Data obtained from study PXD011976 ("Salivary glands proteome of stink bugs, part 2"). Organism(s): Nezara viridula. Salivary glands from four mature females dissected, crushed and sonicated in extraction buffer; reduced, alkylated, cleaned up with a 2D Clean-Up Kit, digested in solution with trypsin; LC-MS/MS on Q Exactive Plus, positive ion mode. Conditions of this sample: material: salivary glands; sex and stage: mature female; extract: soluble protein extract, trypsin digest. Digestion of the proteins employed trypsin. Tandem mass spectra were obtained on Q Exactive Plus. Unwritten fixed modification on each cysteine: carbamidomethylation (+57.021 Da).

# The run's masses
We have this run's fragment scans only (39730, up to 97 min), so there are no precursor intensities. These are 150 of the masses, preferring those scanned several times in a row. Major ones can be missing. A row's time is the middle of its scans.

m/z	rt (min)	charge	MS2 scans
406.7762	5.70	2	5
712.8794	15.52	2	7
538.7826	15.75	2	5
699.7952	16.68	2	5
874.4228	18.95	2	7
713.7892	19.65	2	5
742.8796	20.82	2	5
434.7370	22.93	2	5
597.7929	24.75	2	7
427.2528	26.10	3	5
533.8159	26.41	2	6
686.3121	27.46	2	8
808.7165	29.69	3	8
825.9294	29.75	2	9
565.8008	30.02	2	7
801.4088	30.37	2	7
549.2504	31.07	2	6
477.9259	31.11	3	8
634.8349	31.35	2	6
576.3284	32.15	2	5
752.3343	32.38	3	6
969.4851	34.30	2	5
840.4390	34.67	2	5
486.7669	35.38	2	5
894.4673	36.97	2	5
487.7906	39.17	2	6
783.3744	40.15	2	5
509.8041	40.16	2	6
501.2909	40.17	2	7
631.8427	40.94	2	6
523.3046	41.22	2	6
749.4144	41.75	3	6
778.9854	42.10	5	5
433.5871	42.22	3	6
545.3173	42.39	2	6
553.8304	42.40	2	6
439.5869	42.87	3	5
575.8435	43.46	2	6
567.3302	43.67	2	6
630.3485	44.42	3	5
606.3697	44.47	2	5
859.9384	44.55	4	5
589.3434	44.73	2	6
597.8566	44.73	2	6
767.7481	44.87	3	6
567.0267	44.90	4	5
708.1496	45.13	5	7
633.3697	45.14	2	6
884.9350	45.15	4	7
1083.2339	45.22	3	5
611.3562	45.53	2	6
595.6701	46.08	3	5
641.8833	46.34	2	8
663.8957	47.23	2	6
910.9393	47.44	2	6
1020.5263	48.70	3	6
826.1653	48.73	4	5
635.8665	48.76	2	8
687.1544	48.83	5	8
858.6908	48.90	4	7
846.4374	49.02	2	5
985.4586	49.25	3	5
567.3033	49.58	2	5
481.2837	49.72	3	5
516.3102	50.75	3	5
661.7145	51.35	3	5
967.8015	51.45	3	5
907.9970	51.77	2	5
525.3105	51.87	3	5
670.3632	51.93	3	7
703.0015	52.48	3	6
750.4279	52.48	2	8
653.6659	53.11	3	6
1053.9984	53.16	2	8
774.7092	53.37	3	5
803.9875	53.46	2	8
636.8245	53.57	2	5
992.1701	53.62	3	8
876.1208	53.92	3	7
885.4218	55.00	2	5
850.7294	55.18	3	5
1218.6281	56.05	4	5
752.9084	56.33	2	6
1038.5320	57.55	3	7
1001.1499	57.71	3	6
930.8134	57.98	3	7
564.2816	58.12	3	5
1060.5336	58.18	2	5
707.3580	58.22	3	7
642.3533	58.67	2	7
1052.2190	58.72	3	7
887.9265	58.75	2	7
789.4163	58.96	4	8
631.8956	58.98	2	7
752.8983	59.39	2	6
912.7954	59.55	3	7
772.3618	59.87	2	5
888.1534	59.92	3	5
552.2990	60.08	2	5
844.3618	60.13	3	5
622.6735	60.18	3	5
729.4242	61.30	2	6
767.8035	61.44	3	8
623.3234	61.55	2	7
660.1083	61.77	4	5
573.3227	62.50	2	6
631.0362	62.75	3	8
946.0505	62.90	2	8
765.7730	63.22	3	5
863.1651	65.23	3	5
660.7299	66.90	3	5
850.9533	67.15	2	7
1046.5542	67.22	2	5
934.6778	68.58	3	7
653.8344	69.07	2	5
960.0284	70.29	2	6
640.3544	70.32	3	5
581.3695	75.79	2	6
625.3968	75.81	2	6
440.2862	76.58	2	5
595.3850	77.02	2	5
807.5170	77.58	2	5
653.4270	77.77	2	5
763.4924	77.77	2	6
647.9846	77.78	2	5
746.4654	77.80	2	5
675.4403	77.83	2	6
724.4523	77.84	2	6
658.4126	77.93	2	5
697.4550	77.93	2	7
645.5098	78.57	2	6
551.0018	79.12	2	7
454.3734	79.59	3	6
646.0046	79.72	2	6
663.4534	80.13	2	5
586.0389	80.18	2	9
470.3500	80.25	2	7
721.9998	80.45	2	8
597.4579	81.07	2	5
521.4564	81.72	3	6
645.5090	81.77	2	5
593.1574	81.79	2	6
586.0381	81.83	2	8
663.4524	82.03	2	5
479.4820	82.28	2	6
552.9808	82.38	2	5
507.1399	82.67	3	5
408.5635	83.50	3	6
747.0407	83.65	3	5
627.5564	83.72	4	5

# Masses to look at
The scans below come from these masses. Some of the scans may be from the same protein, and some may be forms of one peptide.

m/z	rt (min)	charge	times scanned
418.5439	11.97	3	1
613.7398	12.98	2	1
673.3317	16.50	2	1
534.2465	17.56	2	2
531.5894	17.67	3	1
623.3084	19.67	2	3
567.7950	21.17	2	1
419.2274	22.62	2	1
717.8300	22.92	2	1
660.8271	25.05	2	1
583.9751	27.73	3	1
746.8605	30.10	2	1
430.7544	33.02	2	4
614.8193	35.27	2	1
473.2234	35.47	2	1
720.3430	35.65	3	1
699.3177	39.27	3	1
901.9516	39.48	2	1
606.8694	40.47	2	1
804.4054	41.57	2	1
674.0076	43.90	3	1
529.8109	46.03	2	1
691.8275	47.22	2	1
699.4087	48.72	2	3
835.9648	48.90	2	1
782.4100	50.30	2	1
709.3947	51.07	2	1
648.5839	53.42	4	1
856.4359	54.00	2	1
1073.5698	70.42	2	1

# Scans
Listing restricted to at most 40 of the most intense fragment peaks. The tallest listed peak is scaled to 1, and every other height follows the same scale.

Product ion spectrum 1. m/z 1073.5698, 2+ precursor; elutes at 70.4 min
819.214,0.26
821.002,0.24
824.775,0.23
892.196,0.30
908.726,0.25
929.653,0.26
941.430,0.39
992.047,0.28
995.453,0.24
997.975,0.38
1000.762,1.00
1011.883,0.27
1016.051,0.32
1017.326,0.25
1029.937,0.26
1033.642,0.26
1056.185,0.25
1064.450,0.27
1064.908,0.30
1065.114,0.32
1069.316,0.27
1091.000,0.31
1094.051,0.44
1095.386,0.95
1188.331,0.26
Candidates, best first: no confident match

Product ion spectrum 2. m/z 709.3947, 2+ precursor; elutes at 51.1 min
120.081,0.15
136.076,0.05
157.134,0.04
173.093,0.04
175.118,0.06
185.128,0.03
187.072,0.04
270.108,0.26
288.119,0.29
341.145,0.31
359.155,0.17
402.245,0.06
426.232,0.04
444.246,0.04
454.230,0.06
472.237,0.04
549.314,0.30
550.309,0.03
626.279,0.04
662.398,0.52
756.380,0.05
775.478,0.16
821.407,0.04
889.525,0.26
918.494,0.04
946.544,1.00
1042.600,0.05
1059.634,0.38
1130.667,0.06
Candidates, best first:
- ADTALGNIIFNIR, very strong, 99%
From: RanBD1 domain-containing protein (NEZAVI_LOCUS1217, A0A9P0E9Q2)
Fragment ions:
immonium F 120.08
int(AL-CO) 157.13
int(TA) 173.09
y(1) 175.12
int(AL) 185.13
b(2) 187.07
b(3)-H2O 270.11
b(3) 288.12
b(4)-H2O 341.15
b(4) 359.16
y(3) 402.25
a(5) 444.25
b(5)-H2O 454.23
b(5) 472.24
y(4) 549.31
b(7)-NH3 626.28
y(5) 662.40
b(8) 756.38
y(6) 775.48
y(7) 889.53
y(8) 946.54
y(9)-NH3 1042.60
y(9) 1059.63
y(10) 1130.67

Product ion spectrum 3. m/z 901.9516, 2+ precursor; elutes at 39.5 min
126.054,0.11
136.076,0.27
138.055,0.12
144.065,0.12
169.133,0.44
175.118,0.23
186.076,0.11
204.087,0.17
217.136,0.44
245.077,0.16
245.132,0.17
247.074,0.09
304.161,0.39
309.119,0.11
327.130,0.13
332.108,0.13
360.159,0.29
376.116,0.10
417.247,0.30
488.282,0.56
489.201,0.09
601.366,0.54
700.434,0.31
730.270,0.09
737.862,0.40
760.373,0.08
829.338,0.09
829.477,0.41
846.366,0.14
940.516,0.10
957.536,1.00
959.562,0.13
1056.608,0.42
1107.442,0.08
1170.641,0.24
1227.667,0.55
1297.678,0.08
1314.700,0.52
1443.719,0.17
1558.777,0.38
Candidates, best first:
- LMDESGNVQEVLAIER, very strong, 99%
From: Selenoprotein F (NEZAVI_LOCUS5560, A0A9P0H4P8)
Fragment ions:
y(1) 175.12
a(2) 217.14
int(DE) 245.08
b(2) 245.13
int(MD) 247.07
y(2) 304.16
int(DES) 332.11
b(3) 360.16
int(MDE) 376.12
y(3) 417.25
y(4) 488.28
b(4) 489.20
y(5) 601.37
y(6) 700.43
b(7)-NH3 730.27
b(8)-NH3 829.34
y(7) 829.48
b(8) 846.37
y(8)-NH3 940.52
y(8) 957.54
y(9) 1056.61
y(10) 1170.64
y(11) 1227.67
y(12)-NH3 1297.68
y(12) 1314.70
y(14) 1558.78

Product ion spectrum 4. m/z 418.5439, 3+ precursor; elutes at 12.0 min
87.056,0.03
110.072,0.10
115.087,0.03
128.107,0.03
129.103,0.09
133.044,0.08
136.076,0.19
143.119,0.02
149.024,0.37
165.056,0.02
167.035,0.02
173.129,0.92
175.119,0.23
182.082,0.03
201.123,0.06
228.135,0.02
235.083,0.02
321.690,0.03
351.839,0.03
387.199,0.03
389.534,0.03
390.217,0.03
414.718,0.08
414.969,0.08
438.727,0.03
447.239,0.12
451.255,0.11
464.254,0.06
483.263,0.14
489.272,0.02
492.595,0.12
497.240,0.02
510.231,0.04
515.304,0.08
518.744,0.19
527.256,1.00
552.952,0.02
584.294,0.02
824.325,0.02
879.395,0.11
Candidates, best first:
- SICNHVRPDR, strong, 95%
From: RNA helicase (NEZAVI_LOCUS14347, A0A9P0MVB8)
Fragment ions:
immonium N 87.06
immonium H 110.07
immonium C(cam) 133.04
a(2) 173.13
y(1) 175.12
b(2) 201.12
y(5)++ 321.69
y(8)+++ 351.84
y(3) 387.20
y(9)+++ 389.53
y(6)++ 390.22
y(7)-NH3++ 438.73
y(7)++ 447.24
y(8)-NH3++ 518.74
y(8)++ 527.26

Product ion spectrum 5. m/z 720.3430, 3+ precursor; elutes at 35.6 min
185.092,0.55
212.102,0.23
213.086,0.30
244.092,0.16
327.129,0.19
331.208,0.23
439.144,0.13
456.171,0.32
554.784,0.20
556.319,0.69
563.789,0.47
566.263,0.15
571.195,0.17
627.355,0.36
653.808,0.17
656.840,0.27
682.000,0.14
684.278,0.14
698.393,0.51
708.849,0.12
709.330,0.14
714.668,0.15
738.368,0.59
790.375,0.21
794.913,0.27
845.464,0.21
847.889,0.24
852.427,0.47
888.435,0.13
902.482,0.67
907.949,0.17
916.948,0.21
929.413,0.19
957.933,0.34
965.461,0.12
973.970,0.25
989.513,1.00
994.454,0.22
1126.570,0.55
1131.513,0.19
Candidates, best first:
- DPNEDIYSVHSGFAAPNLGR, very strong, 99%
From: Basement membrane-specific heparan sulfate proteoglycan core protein (NEZAVI_LOCUS5247, A0A9P0E9U1)
Fragment ions:
a(2) 185.09
int(PN) 212.10
b(2) 213.09
int(NE) 244.09
b(3) 327.13
b(4)-NH3 439.14
b(4) 456.17
y(11)-H2O++ 554.78
y(5) 556.32
y(11)++ 563.79
b(5) 571.20
y(6) 627.36
y(13)++ 656.84
y(19)+++ 682.00
b(6) 684.28
y(7) 698.39
prec-NH3+++ 714.67
y(14)++ 738.37
y(15)++ 794.91
y(8) 845.46
y(16)++ 852.43
y(9) 902.48
y(17)-H2O++ 907.95
y(17)++ 916.95
y(18)-NH3++ 965.46
y(18)++ 973.97
y(10) 989.51
y(11) 1126.57

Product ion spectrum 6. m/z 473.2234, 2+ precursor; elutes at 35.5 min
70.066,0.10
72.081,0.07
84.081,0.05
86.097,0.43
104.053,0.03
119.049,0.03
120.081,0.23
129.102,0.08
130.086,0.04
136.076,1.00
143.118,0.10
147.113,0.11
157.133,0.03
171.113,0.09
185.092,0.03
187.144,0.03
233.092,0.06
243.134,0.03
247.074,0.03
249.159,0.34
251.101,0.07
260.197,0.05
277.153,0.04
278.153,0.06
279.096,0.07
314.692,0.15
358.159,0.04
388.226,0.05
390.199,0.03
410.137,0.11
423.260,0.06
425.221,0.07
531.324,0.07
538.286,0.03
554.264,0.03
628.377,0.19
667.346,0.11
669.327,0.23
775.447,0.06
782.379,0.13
Candidates, best first:
- YDLEFMK, very strong, 99%
From: Selenoprotein F (NEZAVI_LOCUS5560, A0A9P0H4P8)
Fragment ions:
immonium K-NH3 84.08
immonium L/I 86.10
immonium M 104.05
immonium F 120.08
y(1)-H2O 129.10
y(1)-NH3 130.09
immonium Y 136.08
y(1) 147.11
int(LE) 243.13
a(2) 251.10
y(2) 278.15
b(2) 279.10
int(DLE) 358.16
int(LEF) 390.20
y(3) 425.22
y(4) 554.26
y(5) 667.35
y(6) 782.38

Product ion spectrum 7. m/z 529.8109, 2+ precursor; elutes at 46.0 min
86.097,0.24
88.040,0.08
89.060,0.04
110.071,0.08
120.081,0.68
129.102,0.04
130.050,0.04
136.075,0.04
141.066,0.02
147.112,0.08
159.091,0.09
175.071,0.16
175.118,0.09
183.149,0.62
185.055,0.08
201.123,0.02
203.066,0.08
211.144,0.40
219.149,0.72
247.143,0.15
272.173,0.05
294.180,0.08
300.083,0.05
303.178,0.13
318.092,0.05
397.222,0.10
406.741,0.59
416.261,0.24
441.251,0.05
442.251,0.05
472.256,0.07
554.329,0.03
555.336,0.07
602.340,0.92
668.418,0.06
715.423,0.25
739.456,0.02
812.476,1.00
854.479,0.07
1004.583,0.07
Candidates, best first:
- FVPLWIGAR, very strong, 99%
From: BOS complex subunit TMEM147 (NEZAVI_LOCUS14895, A0A9P0HSM2)
Fragment ions:
immonium L/I 86.10
immonium F 120.08
immonium W 159.09
y(1) 175.12
int(PL-CO) 183.15
int(PL) 211.14
a(2) 219.15
b(2) 247.14
y(3) 303.18
int(PLW) 397.22
y(7)++ 406.74
y(4) 416.26
y(5) 602.34
y(6) 715.42
y(7) 812.48

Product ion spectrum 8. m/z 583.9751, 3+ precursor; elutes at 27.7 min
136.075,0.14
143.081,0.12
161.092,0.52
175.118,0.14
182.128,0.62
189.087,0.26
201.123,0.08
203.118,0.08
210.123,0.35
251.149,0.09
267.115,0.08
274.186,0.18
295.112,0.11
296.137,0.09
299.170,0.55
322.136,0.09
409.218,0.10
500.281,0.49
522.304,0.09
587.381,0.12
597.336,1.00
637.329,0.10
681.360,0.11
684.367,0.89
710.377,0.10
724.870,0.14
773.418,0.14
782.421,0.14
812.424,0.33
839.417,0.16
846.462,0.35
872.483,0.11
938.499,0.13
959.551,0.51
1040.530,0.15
Candidates, best first:
- TSLSAHIEVQSPPEVR, very strong, 99%
From: Basement membrane-specific heparan sulfate proteoglycan core protein (NEZAVI_LOCUS5247, A0A9P0E9U1)
Fragment ions:
a(2) 161.09
y(1) 175.12
b(2) 189.09
int(SL) 201.12
int(HI) 251.15
y(2) 274.19
y(5)++ 299.17
int(LSAH) 409.22
y(4) 500.28
y(5) 597.34
y(11)-NH3++ 637.33
y(12)++ 681.36
y(6) 684.37
b(7) 710.38
y(13)++ 724.87
y(7) 812.42
b(8) 839.42
b(9) 938.50
y(9) 1040.53

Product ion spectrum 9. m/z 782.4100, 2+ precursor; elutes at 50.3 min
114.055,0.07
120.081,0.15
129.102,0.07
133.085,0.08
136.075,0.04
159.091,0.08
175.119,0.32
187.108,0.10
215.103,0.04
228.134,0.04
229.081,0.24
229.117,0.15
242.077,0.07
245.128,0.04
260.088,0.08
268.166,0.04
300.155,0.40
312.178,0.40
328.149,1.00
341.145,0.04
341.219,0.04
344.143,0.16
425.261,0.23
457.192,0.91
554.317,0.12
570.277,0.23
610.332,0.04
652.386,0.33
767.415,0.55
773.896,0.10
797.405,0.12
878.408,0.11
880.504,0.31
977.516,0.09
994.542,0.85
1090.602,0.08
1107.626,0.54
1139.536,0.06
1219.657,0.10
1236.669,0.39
Candidates, best first:
- [Acetyl]-ADVELNIDNLIHR, very strong, 99%
From: Serine/threonine-protein phosphatase (NEZAVI_LOCUS11006, A0A9P0MRA9)
Fragment ions:
b(1) 114.06
y(1) 175.12
int(DV-CO) 187.11
int(DV) 215.10
int(LN) 228.13
b(2) 229.08
int(VE) 229.12
a(3) 300.16
y(2) 312.18
b(3) 328.15
int(LNI) 341.22
int(DVE) 344.14
y(3) 425.26
b(4) 457.19
y(9)++ 554.32
b(5) 570.28
y(5) 652.39
y(6) 767.42
prec-NH3++ 773.90
b(7) 797.41
y(7) 880.50
y(8)-NH3 977.52
y(8) 994.54
y(9)-NH3 1090.60
y(9) 1107.63
y(10) 1236.67

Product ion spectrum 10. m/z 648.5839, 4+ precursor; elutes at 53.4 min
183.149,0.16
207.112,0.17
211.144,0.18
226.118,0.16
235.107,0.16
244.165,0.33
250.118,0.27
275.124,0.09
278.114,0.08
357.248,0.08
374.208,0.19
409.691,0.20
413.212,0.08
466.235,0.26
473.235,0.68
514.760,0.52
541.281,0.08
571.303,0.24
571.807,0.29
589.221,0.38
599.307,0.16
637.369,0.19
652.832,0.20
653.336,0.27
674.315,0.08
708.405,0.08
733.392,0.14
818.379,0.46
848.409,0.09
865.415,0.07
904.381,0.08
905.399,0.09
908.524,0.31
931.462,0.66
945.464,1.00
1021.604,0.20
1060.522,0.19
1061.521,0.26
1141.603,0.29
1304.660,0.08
Candidates, best first:
- HHSLDLDLPLYVGSVPDFNDIPK, very strong, 99%
From: Basement membrane-specific heparan sulfate proteoglycan core protein (NEZAVI_LOCUS5247, A0A9P0E9U1)
Fragment ions:
int(LP-CO) 183.15
int(LP) 211.14
y(2) 244.17
b(2) 275.12
y(3) 357.25
int(PLY) 374.21
b(7)++ 409.69
b(8)++ 466.24
y(8)++ 473.24
b(9)++ 514.76
b(10)++ 571.30
b(10)++ M+1 571.81
int(PDFND) 589.22
b(11)++ 652.83
b(11)++ M+1 653.34
y(6) 733.39
b(7) 818.38
y(7) 848.41
b(8) 931.46
y(8) 945.46
b(19)++ 1060.52
b(10) 1141.60
b(11) 1304.66

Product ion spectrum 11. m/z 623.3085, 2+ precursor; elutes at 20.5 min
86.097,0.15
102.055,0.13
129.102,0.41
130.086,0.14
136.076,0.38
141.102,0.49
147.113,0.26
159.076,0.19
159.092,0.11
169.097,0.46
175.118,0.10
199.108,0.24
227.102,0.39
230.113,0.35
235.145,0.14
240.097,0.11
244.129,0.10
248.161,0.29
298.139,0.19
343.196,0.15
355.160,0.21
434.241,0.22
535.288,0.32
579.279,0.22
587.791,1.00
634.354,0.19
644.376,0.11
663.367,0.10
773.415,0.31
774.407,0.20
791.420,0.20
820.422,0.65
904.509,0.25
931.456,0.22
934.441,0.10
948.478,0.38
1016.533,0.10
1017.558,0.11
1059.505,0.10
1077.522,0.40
Candidates, best first:
- APEQGEVTWTK, very strong, 99%
From: Basement membrane-specific heparan sulfate proteoglycan core protein (NEZAVI_LOCUS5247, A0A9P0E9U1)
Fragment ions:
immonium E 102.06
y(1)-H2O 129.10
y(1)-NH3 130.09
a(2) 141.10
y(1) 147.11
immonium W 159.09
b(2) 169.10
int(PE-CO) 199.11
int(PE) 227.10
y(2) 248.16
b(3) 298.14
int(PEQ) 355.16
y(3) 434.24
y(4) 535.29
y(10)-NH3++ 579.28
y(10)++ 587.79
y(5) 634.35
y(7) 820.42
y(8)-NH3 931.46
y(8) 948.48
y(9)-H2O 1059.51
y(9) 1077.52
Likely co-fragmented peptide: SAALIQQSTTVK, 2+, precursor 623.85. Ions: b(2) 159.08, b(3) 230.11, b(4) 343.20, y(6) 663.37, y(8) 904.51

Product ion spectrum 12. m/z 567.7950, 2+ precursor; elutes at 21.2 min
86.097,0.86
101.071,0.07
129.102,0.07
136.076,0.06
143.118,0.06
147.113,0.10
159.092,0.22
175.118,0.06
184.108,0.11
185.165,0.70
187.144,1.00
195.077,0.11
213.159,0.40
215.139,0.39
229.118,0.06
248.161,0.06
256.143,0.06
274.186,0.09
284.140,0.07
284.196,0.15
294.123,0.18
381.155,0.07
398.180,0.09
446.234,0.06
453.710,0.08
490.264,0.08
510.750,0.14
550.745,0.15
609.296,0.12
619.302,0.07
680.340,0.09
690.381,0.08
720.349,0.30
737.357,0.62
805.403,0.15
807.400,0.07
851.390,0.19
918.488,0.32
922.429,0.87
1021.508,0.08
Candidates, best first:
- IVAMTESEVR, very strong, 99%
From: Serine/threonine-protein phosphatase (NEZAVI_LOCUS11006, A0A9P0MRA9)
Fragment ions:
immonium L/I 86.10
y(1) 175.12
a(2) 185.17
b(2) 213.16
int(EV) 229.12
y(2) 274.19
b(3) 284.20
y(4) 490.26
y(5) 619.30
y(6) 720.35
y(7) 851.39
y(8) 922.43
Likely co-fragmented peptide: NPWGAYNNAK, 2+, precursor 567.77. Ions: y(1) 147.11, b(3) 398.18, y(4) 446.23, y(5) 609.30, y(7) 737.36

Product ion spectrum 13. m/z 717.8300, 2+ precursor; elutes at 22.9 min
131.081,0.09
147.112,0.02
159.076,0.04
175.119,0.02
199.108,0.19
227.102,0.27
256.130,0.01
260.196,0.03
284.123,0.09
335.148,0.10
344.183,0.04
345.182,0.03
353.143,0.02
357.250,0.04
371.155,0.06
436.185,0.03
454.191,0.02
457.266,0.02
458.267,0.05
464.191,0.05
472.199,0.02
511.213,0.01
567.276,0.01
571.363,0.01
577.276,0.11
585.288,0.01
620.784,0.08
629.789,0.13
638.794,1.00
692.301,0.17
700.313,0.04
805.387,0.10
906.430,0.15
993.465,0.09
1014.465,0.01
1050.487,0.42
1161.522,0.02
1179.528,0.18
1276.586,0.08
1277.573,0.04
Candidates, best first:
- SAPEGSTIDLECR, very strong, 99%
From: Basement membrane-specific heparan sulfate proteoglycan core protein (NEZAVI_LOCUS5247, A0A9P0E9U1)
Fragment ions:
a(2) 131.08
b(2) 159.08
y(1) 175.12
int(PE-CO) 199.11
int(PE) 227.10
b(3) 256.13
int(PEG) 284.12
y(2) 335.15
int(PEGS) 371.16
y(3) 464.19
b(6)-H2O 511.21
y(4) 577.28
int(PEGSTI) 585.29
y(11)-H2O++ 629.79
y(11)++ 638.79
y(5) 692.30
y(6) 805.39
y(7) 906.43
y(8) 993.47
y(9) 1050.49
y(10)-H2O 1161.52
y(10) 1179.53
y(11) 1276.59

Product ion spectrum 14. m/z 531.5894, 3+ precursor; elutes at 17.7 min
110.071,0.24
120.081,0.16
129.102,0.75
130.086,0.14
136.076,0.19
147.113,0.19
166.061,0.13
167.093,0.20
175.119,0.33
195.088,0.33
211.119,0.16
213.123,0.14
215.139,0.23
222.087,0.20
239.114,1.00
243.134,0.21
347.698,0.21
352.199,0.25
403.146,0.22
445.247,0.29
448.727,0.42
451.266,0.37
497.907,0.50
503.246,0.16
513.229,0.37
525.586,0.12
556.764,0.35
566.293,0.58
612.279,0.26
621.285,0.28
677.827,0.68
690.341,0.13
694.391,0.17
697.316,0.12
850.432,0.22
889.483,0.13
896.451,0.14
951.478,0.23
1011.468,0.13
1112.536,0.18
Candidates, best first:
- THLETDSDKDYLR, very strong, 99%
From: Selenoprotein F (NEZAVI_LOCUS5560, A0A9P0H4P8)
Fragment ions:
immonium H 110.07
immonium Y 136.08
y(1) 175.12
a(2) 211.12
int(LE-CO) 215.14
b(2) 239.11
int(LE) 243.13
y(5)++ 347.70
b(3) 352.20
y(7)++ 448.73
y(3) 451.27
y(12)+++ 497.91
prec-H2O+++ 525.59
y(9)++ 556.76
y(4) 566.29
y(10)-H2O++ 612.28
y(10)++ 621.29
y(11)++ 677.83
y(5) 694.39
b(6) 697.32
y(7) 896.45
y(8) 1011.47

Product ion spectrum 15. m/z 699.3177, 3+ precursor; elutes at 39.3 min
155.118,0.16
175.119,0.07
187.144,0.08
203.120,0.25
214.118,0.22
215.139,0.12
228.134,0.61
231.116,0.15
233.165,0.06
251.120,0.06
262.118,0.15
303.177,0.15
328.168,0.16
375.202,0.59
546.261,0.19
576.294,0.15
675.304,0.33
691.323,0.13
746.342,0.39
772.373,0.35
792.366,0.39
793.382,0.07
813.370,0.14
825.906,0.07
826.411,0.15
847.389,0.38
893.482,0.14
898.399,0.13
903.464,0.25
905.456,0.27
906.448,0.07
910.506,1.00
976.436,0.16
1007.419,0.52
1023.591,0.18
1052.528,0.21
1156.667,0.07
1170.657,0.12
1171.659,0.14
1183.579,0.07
Candidates, best first:
- VNLNDAGEYICTAENEAGR, very strong, 99%
From: Basement membrane-specific heparan sulfate proteoglycan core protein (NEZAVI_LOCUS5247, A0A9P0E9U1)
Fragment ions:
y(1) 175.12
b(2) 214.12
y(3) 303.18
y(5) 546.26
y(6) 675.30
y(7) 746.34
b(8) 813.37
y(8) 847.39
b(9) 976.44
y(9) 1007.42

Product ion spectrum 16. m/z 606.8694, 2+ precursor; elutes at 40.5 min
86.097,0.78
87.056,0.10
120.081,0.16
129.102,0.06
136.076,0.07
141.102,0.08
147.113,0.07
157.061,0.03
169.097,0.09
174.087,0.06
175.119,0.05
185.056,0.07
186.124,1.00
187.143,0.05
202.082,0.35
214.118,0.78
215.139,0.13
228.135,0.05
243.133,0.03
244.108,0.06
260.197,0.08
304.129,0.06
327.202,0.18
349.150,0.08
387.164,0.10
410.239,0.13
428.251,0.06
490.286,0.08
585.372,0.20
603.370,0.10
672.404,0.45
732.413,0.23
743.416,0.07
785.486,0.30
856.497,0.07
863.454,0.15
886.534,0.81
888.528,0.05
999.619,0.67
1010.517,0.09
Candidates, best first:
- NVITISPSILR, very strong, 99%
From: Basement membrane-specific heparan sulfate proteoglycan core protein (NEZAVI_LOCUS5247, A0A9P0E9U1)
Fragment ions:
immonium L/I 86.10
a(1) 87.06
y(1) 175.12
a(2) 186.12
int(IT-CO) 187.14
b(2) 214.12
int(IT) 215.14
b(3) 327.20
b(4)-H2O 410.24
b(4) 428.25
y(5) 585.37
y(6) 672.40
y(7) 785.49
y(8) 886.53
y(9) 999.62

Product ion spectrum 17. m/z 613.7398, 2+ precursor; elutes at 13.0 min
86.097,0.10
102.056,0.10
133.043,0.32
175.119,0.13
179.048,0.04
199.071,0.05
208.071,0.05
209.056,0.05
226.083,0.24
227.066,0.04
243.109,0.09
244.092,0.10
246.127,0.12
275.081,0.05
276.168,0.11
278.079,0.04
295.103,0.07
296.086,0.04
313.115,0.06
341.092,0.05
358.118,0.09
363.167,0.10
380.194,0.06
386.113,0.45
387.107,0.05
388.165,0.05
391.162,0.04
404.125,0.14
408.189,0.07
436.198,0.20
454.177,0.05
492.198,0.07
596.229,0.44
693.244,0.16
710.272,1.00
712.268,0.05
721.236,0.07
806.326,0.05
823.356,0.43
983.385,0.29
Candidates, best first:
- ENCLNCCTR, very strong, 99%
From: Selenoprotein F (NEZAVI_LOCUS5560, A0A9P0H4P8)
Fragment ions:
immonium L/I 86.10
a(1) 102.06
immonium C(cam) 133.04
y(1) 175.12
b(2)-H2O 226.08
b(2)-NH3 227.07
b(2) 244.09
int(NC) 275.08
y(2) 276.17
b(3)-H2O 386.11
int(NCL) 388.17
b(3) 404.13
y(3) 436.20
y(7)++ 492.20
y(4) 596.23
y(5)-NH3 693.24
y(5) 710.27
y(6)-NH3 806.33
y(6) 823.36
y(7) 983.39

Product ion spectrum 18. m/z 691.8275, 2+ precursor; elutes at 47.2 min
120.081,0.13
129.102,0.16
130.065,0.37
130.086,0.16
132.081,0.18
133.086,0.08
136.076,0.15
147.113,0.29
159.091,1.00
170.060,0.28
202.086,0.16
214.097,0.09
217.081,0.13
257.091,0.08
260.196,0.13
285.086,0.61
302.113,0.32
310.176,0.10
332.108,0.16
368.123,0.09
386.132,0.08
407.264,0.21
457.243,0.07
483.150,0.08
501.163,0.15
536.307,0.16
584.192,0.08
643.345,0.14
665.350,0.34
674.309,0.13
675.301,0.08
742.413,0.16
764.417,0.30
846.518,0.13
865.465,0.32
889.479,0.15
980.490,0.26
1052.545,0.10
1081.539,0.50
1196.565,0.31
Candidates, best first:
- WDTDTVEEFLK, very strong, 99%
From: Selenoprotein F (NEZAVI_LOCUS5560, A0A9P0H4P8)
Fragment ions:
immonium F 120.08
y(1)-H2O 129.10
y(1)-NH3 130.09
y(1) 147.11
immonium W 159.09
int(DT) 217.08
y(2) 260.20
b(2) 302.11
int(DTD) 332.11
y(3) 407.26
y(4) 536.31
y(5) 665.35
y(6) 764.42
y(7) 865.47
y(8) 980.49
y(9) 1081.54
y(10) 1196.57

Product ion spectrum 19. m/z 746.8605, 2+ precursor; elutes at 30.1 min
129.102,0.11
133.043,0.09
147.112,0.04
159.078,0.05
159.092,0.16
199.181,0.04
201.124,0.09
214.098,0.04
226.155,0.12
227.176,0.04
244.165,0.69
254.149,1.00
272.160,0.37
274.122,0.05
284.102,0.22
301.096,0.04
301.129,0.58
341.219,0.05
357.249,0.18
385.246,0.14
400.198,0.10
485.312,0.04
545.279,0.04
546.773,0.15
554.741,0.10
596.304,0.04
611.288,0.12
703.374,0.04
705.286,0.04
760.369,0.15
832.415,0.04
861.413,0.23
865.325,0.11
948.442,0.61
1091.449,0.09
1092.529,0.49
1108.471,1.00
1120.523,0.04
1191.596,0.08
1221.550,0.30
Candidates, best first:
- ASLLCSTCDQLPK, very strong, 99%
From: Selenoprotein F (NEZAVI_LOCUS5560, A0A9P0H4P8)
Fragment ions:
y(1)-H2O 129.10
immonium C(cam) 133.04
y(1) 147.11
b(2) 159.08
int(LL-CO) 199.18
int(SL) 201.12
y(2)-H2O 226.16
int(LL) 227.18
y(2) 244.17
b(3)-H2O 254.15
b(3) 272.16
int(LC) 274.12
y(3) 357.25
b(4) 385.25
y(4) 485.31
b(5) 545.28
y(9)++ 554.74
y(10)++ 611.29
y(6) 760.37
y(7) 861.41
y(8) 948.44
y(9)-NH3 1091.45
y(9) 1108.47
y(10) 1221.55

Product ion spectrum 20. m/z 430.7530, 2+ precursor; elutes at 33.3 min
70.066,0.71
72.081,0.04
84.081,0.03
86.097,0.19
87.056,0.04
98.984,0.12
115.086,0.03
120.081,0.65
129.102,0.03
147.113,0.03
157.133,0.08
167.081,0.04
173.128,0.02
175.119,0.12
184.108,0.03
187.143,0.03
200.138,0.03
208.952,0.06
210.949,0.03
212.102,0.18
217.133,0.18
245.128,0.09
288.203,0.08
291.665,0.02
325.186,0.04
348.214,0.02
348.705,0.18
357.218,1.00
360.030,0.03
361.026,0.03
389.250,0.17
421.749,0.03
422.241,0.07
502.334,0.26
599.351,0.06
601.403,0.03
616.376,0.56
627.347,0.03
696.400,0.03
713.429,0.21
Candidates, best first:
- FPNLTIR, very strong, 99%
From: Selenoprotein F (NEZAVI_LOCUS5560, A0A9P0H4P8)
Fragment ions:
immonium P 70.07
immonium L/I 86.10
immonium N 87.06
immonium F 120.08
y(1) 175.12
int(PN-CO) 184.11
int(PN) 212.10
a(2) 217.13
b(2) 245.13
y(2) 288.20
int(PNL) 325.19
y(6)-H2O++ 348.21
y(6)-NH3++ 348.71
y(6)++ 357.22
y(3) 389.25
prec-H2O++ 421.75
prec-NH3++ 422.24
y(4) 502.33
y(5)-NH3 599.35
y(5) 616.38
y(6)-NH3 696.40
y(6) 713.43

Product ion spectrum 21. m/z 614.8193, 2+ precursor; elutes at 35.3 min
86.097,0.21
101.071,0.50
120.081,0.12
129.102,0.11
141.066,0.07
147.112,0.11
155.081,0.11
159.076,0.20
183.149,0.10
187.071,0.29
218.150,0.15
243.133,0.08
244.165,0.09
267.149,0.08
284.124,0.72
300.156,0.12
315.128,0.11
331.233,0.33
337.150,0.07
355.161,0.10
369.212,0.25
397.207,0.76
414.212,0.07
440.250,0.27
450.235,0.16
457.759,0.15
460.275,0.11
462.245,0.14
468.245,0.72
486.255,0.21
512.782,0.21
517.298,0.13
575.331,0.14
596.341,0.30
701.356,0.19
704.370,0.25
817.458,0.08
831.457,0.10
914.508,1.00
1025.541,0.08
Candidates, best first:
- GEQPIEITWR, very strong, 99%
From: Basement membrane-specific heparan sulfate proteoglycan core protein (NEZAVI_LOCUS5247, A0A9P0E9U1)
Fragment ions:
immonium L/I 86.10
immonium Q 101.07
a(2) 159.08
b(2) 187.07
b(3) 315.13
int(EQP-H2O) 337.15
int(EQP) 355.16
y(7)++ 457.76
y(3) 462.25
int(EQPI) 468.25
y(8)-H2O++ 512.78
y(4) 575.33
y(5) 704.37
y(6) 817.46
y(7) 914.51
y(8)-NH3 1025.54

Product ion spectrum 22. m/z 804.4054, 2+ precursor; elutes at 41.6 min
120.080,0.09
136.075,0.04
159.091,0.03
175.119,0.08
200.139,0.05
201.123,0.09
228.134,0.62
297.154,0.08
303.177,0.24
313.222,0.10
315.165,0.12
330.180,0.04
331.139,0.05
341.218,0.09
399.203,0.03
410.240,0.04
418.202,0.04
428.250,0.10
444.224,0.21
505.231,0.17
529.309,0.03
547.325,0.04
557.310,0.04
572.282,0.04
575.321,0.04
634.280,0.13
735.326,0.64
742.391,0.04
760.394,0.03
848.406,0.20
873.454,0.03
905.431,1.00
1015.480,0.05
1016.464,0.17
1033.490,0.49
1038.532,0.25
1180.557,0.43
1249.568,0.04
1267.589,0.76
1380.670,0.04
Candidates, best first:
- GGLLSFQGITESDAGR, very strong, 99%
From: Basement membrane-specific heparan sulfate proteoglycan core protein (NEZAVI_LOCUS5247, A0A9P0E9U1)
Fragment ions:
immonium F 120.08
y(1) 175.12
a(3) 200.14
int(LS) 201.12
b(3) 228.13
y(3) 303.18
a(4) 313.22
b(4) 341.22
b(5)-H2O 410.24
y(4) 418.20
b(5) 428.25
y(5) 505.23
a(6) 547.33
b(6)-H2O 557.31
b(6) 575.32
y(6) 634.28
y(7) 735.33
b(8)-H2O 742.39
b(8) 760.39
y(8) 848.41
y(9) 905.43
y(10)-H2O 1015.48
y(10)-NH3 1016.46
y(10) 1033.49
y(11) 1180.56
y(12)-H2O 1249.57
y(12) 1267.59
y(13) 1380.67

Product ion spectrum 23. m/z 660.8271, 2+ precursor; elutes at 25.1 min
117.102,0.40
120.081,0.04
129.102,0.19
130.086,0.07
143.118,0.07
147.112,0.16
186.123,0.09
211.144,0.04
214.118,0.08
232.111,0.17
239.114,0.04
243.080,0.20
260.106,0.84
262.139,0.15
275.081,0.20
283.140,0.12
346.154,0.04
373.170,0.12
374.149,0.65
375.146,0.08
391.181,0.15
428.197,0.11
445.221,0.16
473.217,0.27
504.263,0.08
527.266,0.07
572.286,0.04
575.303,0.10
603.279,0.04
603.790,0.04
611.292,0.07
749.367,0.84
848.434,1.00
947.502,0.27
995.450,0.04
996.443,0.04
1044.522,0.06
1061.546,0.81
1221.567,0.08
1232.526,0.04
Candidates, best first:
- VCNVVSSAIEDK, very strong, 99%
From: Elongation of very long chain fatty acids protein (NEZAVI_LOCUS15865, A0A9P0MV52)
Fragment ions:
y(1)-H2O 129.10
y(1)-NH3 130.09
y(1) 147.11
int(NV-CO) 186.12
int(NV) 214.12
a(2) 232.11
b(2) 260.11
y(2) 262.14
int(CN) 275.08
a(3) 346.15
y(3)-H2O 373.17
b(3) 374.15
y(3) 391.18
a(4) 445.22
b(4) 473.22
y(4) 504.26
b(5) 572.29
y(5) 575.30
y(11)++ 611.29
y(7) 749.37
y(8) 848.43
y(9) 947.50
y(10)-NH3 1044.52
y(10) 1061.55
y(11) 1221.57

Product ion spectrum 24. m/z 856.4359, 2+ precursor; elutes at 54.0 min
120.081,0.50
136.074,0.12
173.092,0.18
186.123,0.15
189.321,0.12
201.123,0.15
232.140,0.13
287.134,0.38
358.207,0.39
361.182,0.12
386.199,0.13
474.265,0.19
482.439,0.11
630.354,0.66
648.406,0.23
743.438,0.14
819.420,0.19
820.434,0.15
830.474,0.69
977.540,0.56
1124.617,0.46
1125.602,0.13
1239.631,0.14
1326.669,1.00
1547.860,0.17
Candidates, best first:
- TAGGVSDFFSIGVLEGR, very strong, 99%
From: Basement membrane-specific heparan sulfate proteoglycan core protein (NEZAVI_LOCUS5247, A0A9P0E9U1)
Fragment ions:
immonium F 120.08
b(2) 173.09
int(SI) 201.12
y(2) 232.14
b(4) 287.13
a(5) 358.21
y(3) 361.18
b(5) 386.20
y(4) 474.27
y(6) 630.35
y(7) 743.44
y(8) 830.47
y(9) 977.54
y(10) 1124.62
y(11) 1239.63
y(12) 1326.67

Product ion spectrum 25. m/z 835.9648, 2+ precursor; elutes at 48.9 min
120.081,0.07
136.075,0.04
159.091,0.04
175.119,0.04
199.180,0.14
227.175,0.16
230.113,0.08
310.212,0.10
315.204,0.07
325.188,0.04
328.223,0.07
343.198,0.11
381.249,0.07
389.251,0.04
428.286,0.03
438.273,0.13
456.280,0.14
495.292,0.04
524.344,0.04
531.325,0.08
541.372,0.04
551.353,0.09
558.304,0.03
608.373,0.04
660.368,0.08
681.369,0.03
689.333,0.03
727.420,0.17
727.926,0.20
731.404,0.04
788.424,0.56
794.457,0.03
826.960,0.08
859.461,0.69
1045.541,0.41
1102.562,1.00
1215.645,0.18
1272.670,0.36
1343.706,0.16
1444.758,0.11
Candidates, best first:
- LLTAGLGWAGAEAALTR, very strong, 99%
From: BOS complex subunit TMEM147 (NEZAVI_LOCUS14895, A0A9P0HSM2)
Fragment ions:
immonium W 159.09
y(1) 175.12
a(2) 199.18
b(2) 227.18
int(TAG) 230.11
b(3)-H2O 310.21
b(3) 328.22
int(LTAG) 343.20
b(4)-H2O 381.25
y(3) 389.25
a(5) 428.29
b(5)-H2O 438.27
b(5) 456.28
y(5) 531.33
b(6)-H2O 551.35
b(7)-H2O 608.37
y(6) 660.37
y(7) 731.40
y(8) 788.42
b(8)-H2O 794.46
prec-H2O++ 826.96
y(9) 859.46
y(10) 1045.54
y(11) 1102.56
y(12) 1215.65
y(13) 1272.67
y(14) 1343.71
y(15) 1444.76

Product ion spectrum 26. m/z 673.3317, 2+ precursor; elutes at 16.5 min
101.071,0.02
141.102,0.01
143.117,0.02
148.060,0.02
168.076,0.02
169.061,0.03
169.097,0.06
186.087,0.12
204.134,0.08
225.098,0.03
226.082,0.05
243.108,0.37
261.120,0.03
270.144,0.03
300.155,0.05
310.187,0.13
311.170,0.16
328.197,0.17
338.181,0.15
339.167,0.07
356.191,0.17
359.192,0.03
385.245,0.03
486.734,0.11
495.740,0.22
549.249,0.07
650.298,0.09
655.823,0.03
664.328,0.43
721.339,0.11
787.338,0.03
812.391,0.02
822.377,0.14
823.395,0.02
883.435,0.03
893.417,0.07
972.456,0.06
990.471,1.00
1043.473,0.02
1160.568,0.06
Candidates, best first:
- QGGLPATATSEEGK, very strong, 99%
From: Basement membrane-specific heparan sulfate proteoglycan core protein (NEZAVI_LOCUS5247, A0A9P0E9U1)
Fragment ions:
a(1) 101.07
int(PA-CO) 141.10
b(2)-H2O 168.08
b(2)-NH3 169.06
int(PA) 169.10
b(2) 186.09
y(2) 204.13
b(3)-H2O 225.10
b(3)-NH3 226.08
b(3) 243.11
int(PAT) 270.14
a(4) 328.20
b(4)-H2O 338.18
b(4)-NH3 339.17
b(4) 356.19
y(10)-H2O++ 486.73
y(10)++ 495.74
y(5) 549.25
y(6) 650.30
prec-H2O++ 664.33
y(7) 721.34
y(8) 822.38
y(9) 893.42
y(10)-H2O 972.46
y(10) 990.47
y(12) 1160.57

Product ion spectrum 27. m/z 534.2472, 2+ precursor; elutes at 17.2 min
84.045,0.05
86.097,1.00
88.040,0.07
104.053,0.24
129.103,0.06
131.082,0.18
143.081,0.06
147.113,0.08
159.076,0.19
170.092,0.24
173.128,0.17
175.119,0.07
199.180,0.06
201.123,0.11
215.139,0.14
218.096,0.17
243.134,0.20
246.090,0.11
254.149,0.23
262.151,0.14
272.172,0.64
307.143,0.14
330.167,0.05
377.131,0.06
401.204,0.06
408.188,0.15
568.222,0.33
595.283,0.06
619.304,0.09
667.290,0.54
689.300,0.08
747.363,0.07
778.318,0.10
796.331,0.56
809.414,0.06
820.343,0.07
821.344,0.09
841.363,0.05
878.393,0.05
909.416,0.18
Candidates, best first:
- ASLEVCTCK, very strong, 99%
From: Selenoprotein F (NEZAVI_LOCUS5560, A0A9P0H4P8)
Fragment ions:
immonium E-H2O 84.05
immonium L/I 86.10
y(1)-H2O 129.10
a(2) 131.08
y(1) 147.11
b(2) 159.08
int(SL-CO) 173.13
int(SL) 201.12
int(LE-CO) 215.14
int(LE) 243.13
b(3)-H2O 254.15
y(2) 307.14
int(SLE) 330.17
b(4) 401.20
y(3) 408.19
y(4) 568.22
y(5) 667.29
y(6)-H2O 778.32
y(6) 796.33
y(7) 909.42

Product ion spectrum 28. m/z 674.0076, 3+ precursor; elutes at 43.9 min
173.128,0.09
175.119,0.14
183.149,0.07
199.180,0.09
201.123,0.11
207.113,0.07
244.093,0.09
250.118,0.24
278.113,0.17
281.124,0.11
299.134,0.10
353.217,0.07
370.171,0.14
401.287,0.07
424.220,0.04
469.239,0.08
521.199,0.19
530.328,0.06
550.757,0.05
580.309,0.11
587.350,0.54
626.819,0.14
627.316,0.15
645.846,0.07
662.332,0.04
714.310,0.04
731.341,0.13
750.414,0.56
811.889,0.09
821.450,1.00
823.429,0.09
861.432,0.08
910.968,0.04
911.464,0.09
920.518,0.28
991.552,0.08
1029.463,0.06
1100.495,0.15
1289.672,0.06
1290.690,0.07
Candidates, best first:
- NYNEPLPSNAVAYGELLR, very strong, 99%
From: Basement membrane-specific heparan sulfate proteoglycan core protein (NEZAVI_LOCUS5247, A0A9P0E9U1)
Fragment ions:
y(1) 175.12
int(NE) 244.09
a(2) 250.12
b(2) 278.11
int(PSN-H2O) 281.12
int(PSN) 299.13
int(PSNA) 370.17
y(3) 401.29
int(PSNAV) 469.24
b(4) 521.20
y(4) 530.33
int(PLPSNA) 580.31
y(5) 587.35
b(6)-NH3 714.31
b(6) 731.34
y(6) 750.41
y(7) 821.45
y(8) 920.52
y(9) 991.55
b(9) 1029.46
b(10) 1100.50
y(12) 1289.67

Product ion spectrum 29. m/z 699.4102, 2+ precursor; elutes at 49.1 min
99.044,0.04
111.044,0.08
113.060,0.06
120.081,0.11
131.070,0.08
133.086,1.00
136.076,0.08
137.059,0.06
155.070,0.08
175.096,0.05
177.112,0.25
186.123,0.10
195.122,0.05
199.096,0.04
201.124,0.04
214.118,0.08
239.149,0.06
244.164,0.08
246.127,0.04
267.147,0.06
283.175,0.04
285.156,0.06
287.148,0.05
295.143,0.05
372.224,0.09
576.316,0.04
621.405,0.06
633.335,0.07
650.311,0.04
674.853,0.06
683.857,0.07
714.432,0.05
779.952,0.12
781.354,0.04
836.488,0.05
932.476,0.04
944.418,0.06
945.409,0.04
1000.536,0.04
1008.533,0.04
Candidates, best first: no peptide assigned

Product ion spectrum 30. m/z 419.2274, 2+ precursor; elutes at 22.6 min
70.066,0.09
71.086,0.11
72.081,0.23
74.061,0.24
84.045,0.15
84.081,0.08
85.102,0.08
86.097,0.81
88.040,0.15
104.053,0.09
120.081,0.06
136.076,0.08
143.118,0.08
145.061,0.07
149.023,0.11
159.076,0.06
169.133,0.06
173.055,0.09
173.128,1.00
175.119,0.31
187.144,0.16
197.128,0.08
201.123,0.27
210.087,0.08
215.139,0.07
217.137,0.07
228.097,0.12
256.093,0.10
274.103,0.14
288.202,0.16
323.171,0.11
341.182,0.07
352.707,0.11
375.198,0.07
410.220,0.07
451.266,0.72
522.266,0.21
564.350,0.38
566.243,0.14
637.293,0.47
Candidates, best first:
- DGTLYIR, very strong, 98%
From: Basement membrane-specific heparan sulfate proteoglycan core protein (NEZAVI_LOCUS5247, A0A9P0E9U1)
Fragment ions:
immonium T 74.06
immonium L/I 86.10
a(1) 88.04
immonium Y 136.08
a(2) 145.06
int(GT) 159.08
b(2) 173.06
y(1) 175.12
int(TL-CO) 187.14
int(TL-H2O) 197.13
int(TL) 215.14
b(3)-H2O 256.09
b(3) 274.10
y(2) 288.20
y(6)-H2O++ 352.71
prec-H2O++ 410.22
y(3) 451.27
y(4) 564.35

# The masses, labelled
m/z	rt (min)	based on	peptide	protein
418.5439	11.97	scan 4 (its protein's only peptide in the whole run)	SICNHVRPDR	RNA helicase (A0A9P0MVB8) (rests on one peptide)
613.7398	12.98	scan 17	ENCLNCCTR	Selenoprotein F (A0A9P0H4P8)
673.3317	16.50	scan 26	QGGLPATATSEEGK	Basement membrane-specific heparan sulfate proteoglycan core protein (A0A9P0E9U1)
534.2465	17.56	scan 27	ASLEVCTCK	Selenoprotein F (A0A9P0H4P8)
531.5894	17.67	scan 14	THLETDSDKDYLR	Selenoprotein F (A0A9P0H4P8)
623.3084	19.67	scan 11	APEQGEVTWTK	Basement membrane-specific heparan sulfate proteoglycan core protein (A0A9P0E9U1)
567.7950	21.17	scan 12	IVAMTESEVR	Serine/threonine-protein phosphatase (A0A9P0MRA9)
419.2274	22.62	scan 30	DGTLYIR	Basement membrane-specific heparan sulfate proteoglycan core protein (A0A9P0E9U1)
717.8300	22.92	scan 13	SAPEGSTIDLECR	Basement membrane-specific heparan sulfate proteoglycan core protein (A0A9P0E9U1)
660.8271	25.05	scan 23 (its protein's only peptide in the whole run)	VCNVVSSAIEDK	Elongation of very long chain fatty acids protein (A0A9P0MV52) (rests on one peptide)
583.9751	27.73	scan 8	TSLSAHIEVQSPPEVR	Basement membrane-specific heparan sulfate proteoglycan core protein (A0A9P0E9U1)
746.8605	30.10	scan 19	ASLLCSTCDQLPK	Selenoprotein F (A0A9P0H4P8)
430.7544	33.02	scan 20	FPNLTIR	Selenoprotein F (A0A9P0H4P8)
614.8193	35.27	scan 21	GEQPIEITWR	Basement membrane-specific heparan sulfate proteoglycan core protein (A0A9P0E9U1)
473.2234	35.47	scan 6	YDLEFMK	Selenoprotein F (A0A9P0H4P8)
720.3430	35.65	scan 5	DPNEDIYSVHSGFAAPNLGR	Basement membrane-specific heparan sulfate proteoglycan core protein (A0A9P0E9U1)
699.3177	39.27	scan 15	VNLNDAGEYICTAENEAGR	Basement membrane-specific heparan sulfate proteoglycan core protein (A0A9P0E9U1)
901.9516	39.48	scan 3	LMDESGNVQEVLAIER	Selenoprotein F (A0A9P0H4P8)
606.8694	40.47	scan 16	NVITISPSILR	Basement membrane-specific heparan sulfate proteoglycan core protein (A0A9P0E9U1)
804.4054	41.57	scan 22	GGLLSFQGITESDAGR	Basement membrane-specific heparan sulfate proteoglycan core protein (A0A9P0E9U1)
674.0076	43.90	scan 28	NYNEPLPSNAVAYGELLR	Basement membrane-specific heparan sulfate proteoglycan core protein (A0A9P0E9U1)
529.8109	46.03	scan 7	FVPLWIGAR	BOS complex subunit TMEM147 (A0A9P0HSM2)
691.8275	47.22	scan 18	WDTDTVEEFLK	Selenoprotein F (A0A9P0H4P8)
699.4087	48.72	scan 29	unknown	-
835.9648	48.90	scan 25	LLTAGLGWAGAEAALTR	BOS complex subunit TMEM147 (A0A9P0HSM2)
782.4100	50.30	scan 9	[Acetyl]-ADVELNIDNLIHR	Serine/threonine-protein phosphatase (A0A9P0MRA9)
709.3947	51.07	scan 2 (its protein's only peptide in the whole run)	ADTALGNIIFNIR	RanBD1 domain-containing protein (A0A9P0E9Q2) (rests on one peptide)
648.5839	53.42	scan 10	HHSLDLDLPLYVGSVPDFNDIPK	Basement membrane-specific heparan sulfate proteoglycan core protein (A0A9P0E9U1)
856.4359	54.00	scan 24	TAGGVSDFFSIGVLEGR	Basement membrane-specific heparan sulfate proteoglycan core protein (A0A9P0E9U1)
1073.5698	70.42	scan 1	unknown	-

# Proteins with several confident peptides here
- Scans 3, 6, 14, 17, 18, 19, 20 and 27: 8 peptides of Selenoprotein F (NEZAVI_LOCUS5560, A0A9P0H4P8). These scans cover residues 37-65, 78-86, 105-111 and 122-161 of its 166 residues.
- Scans 5, 8, 10, 11, 13, 15, 16, 21, 22, 24, 26, 28 and 30: 13 peptides of Basement membrane-specific heparan sulfate proteoglycan core protein (NEZAVI_LOCUS5247, A0A9P0E9U1). These scans cover residues 2589-2623, 2657-2676, 2775-2781, 2841-2850, 2863-2878, 2917-2958, 3082-3092, 3181-3194, 3349-3371 and 3796-3812 of its 3927 residues.
- Scans 7 and 25: 2 peptides of BOS complex subunit TMEM147 (NEZAVI_LOCUS14895, A0A9P0HSM2). These scans cover residues 102-127 of its 228 residues.
- Scans 9 and 12: 2 peptides of Serine/threonine-protein phosphatase (NEZAVI_LOCUS11006, A0A9P0MRA9). These scans cover residues 2-14 and 26-35 of its 325 residues.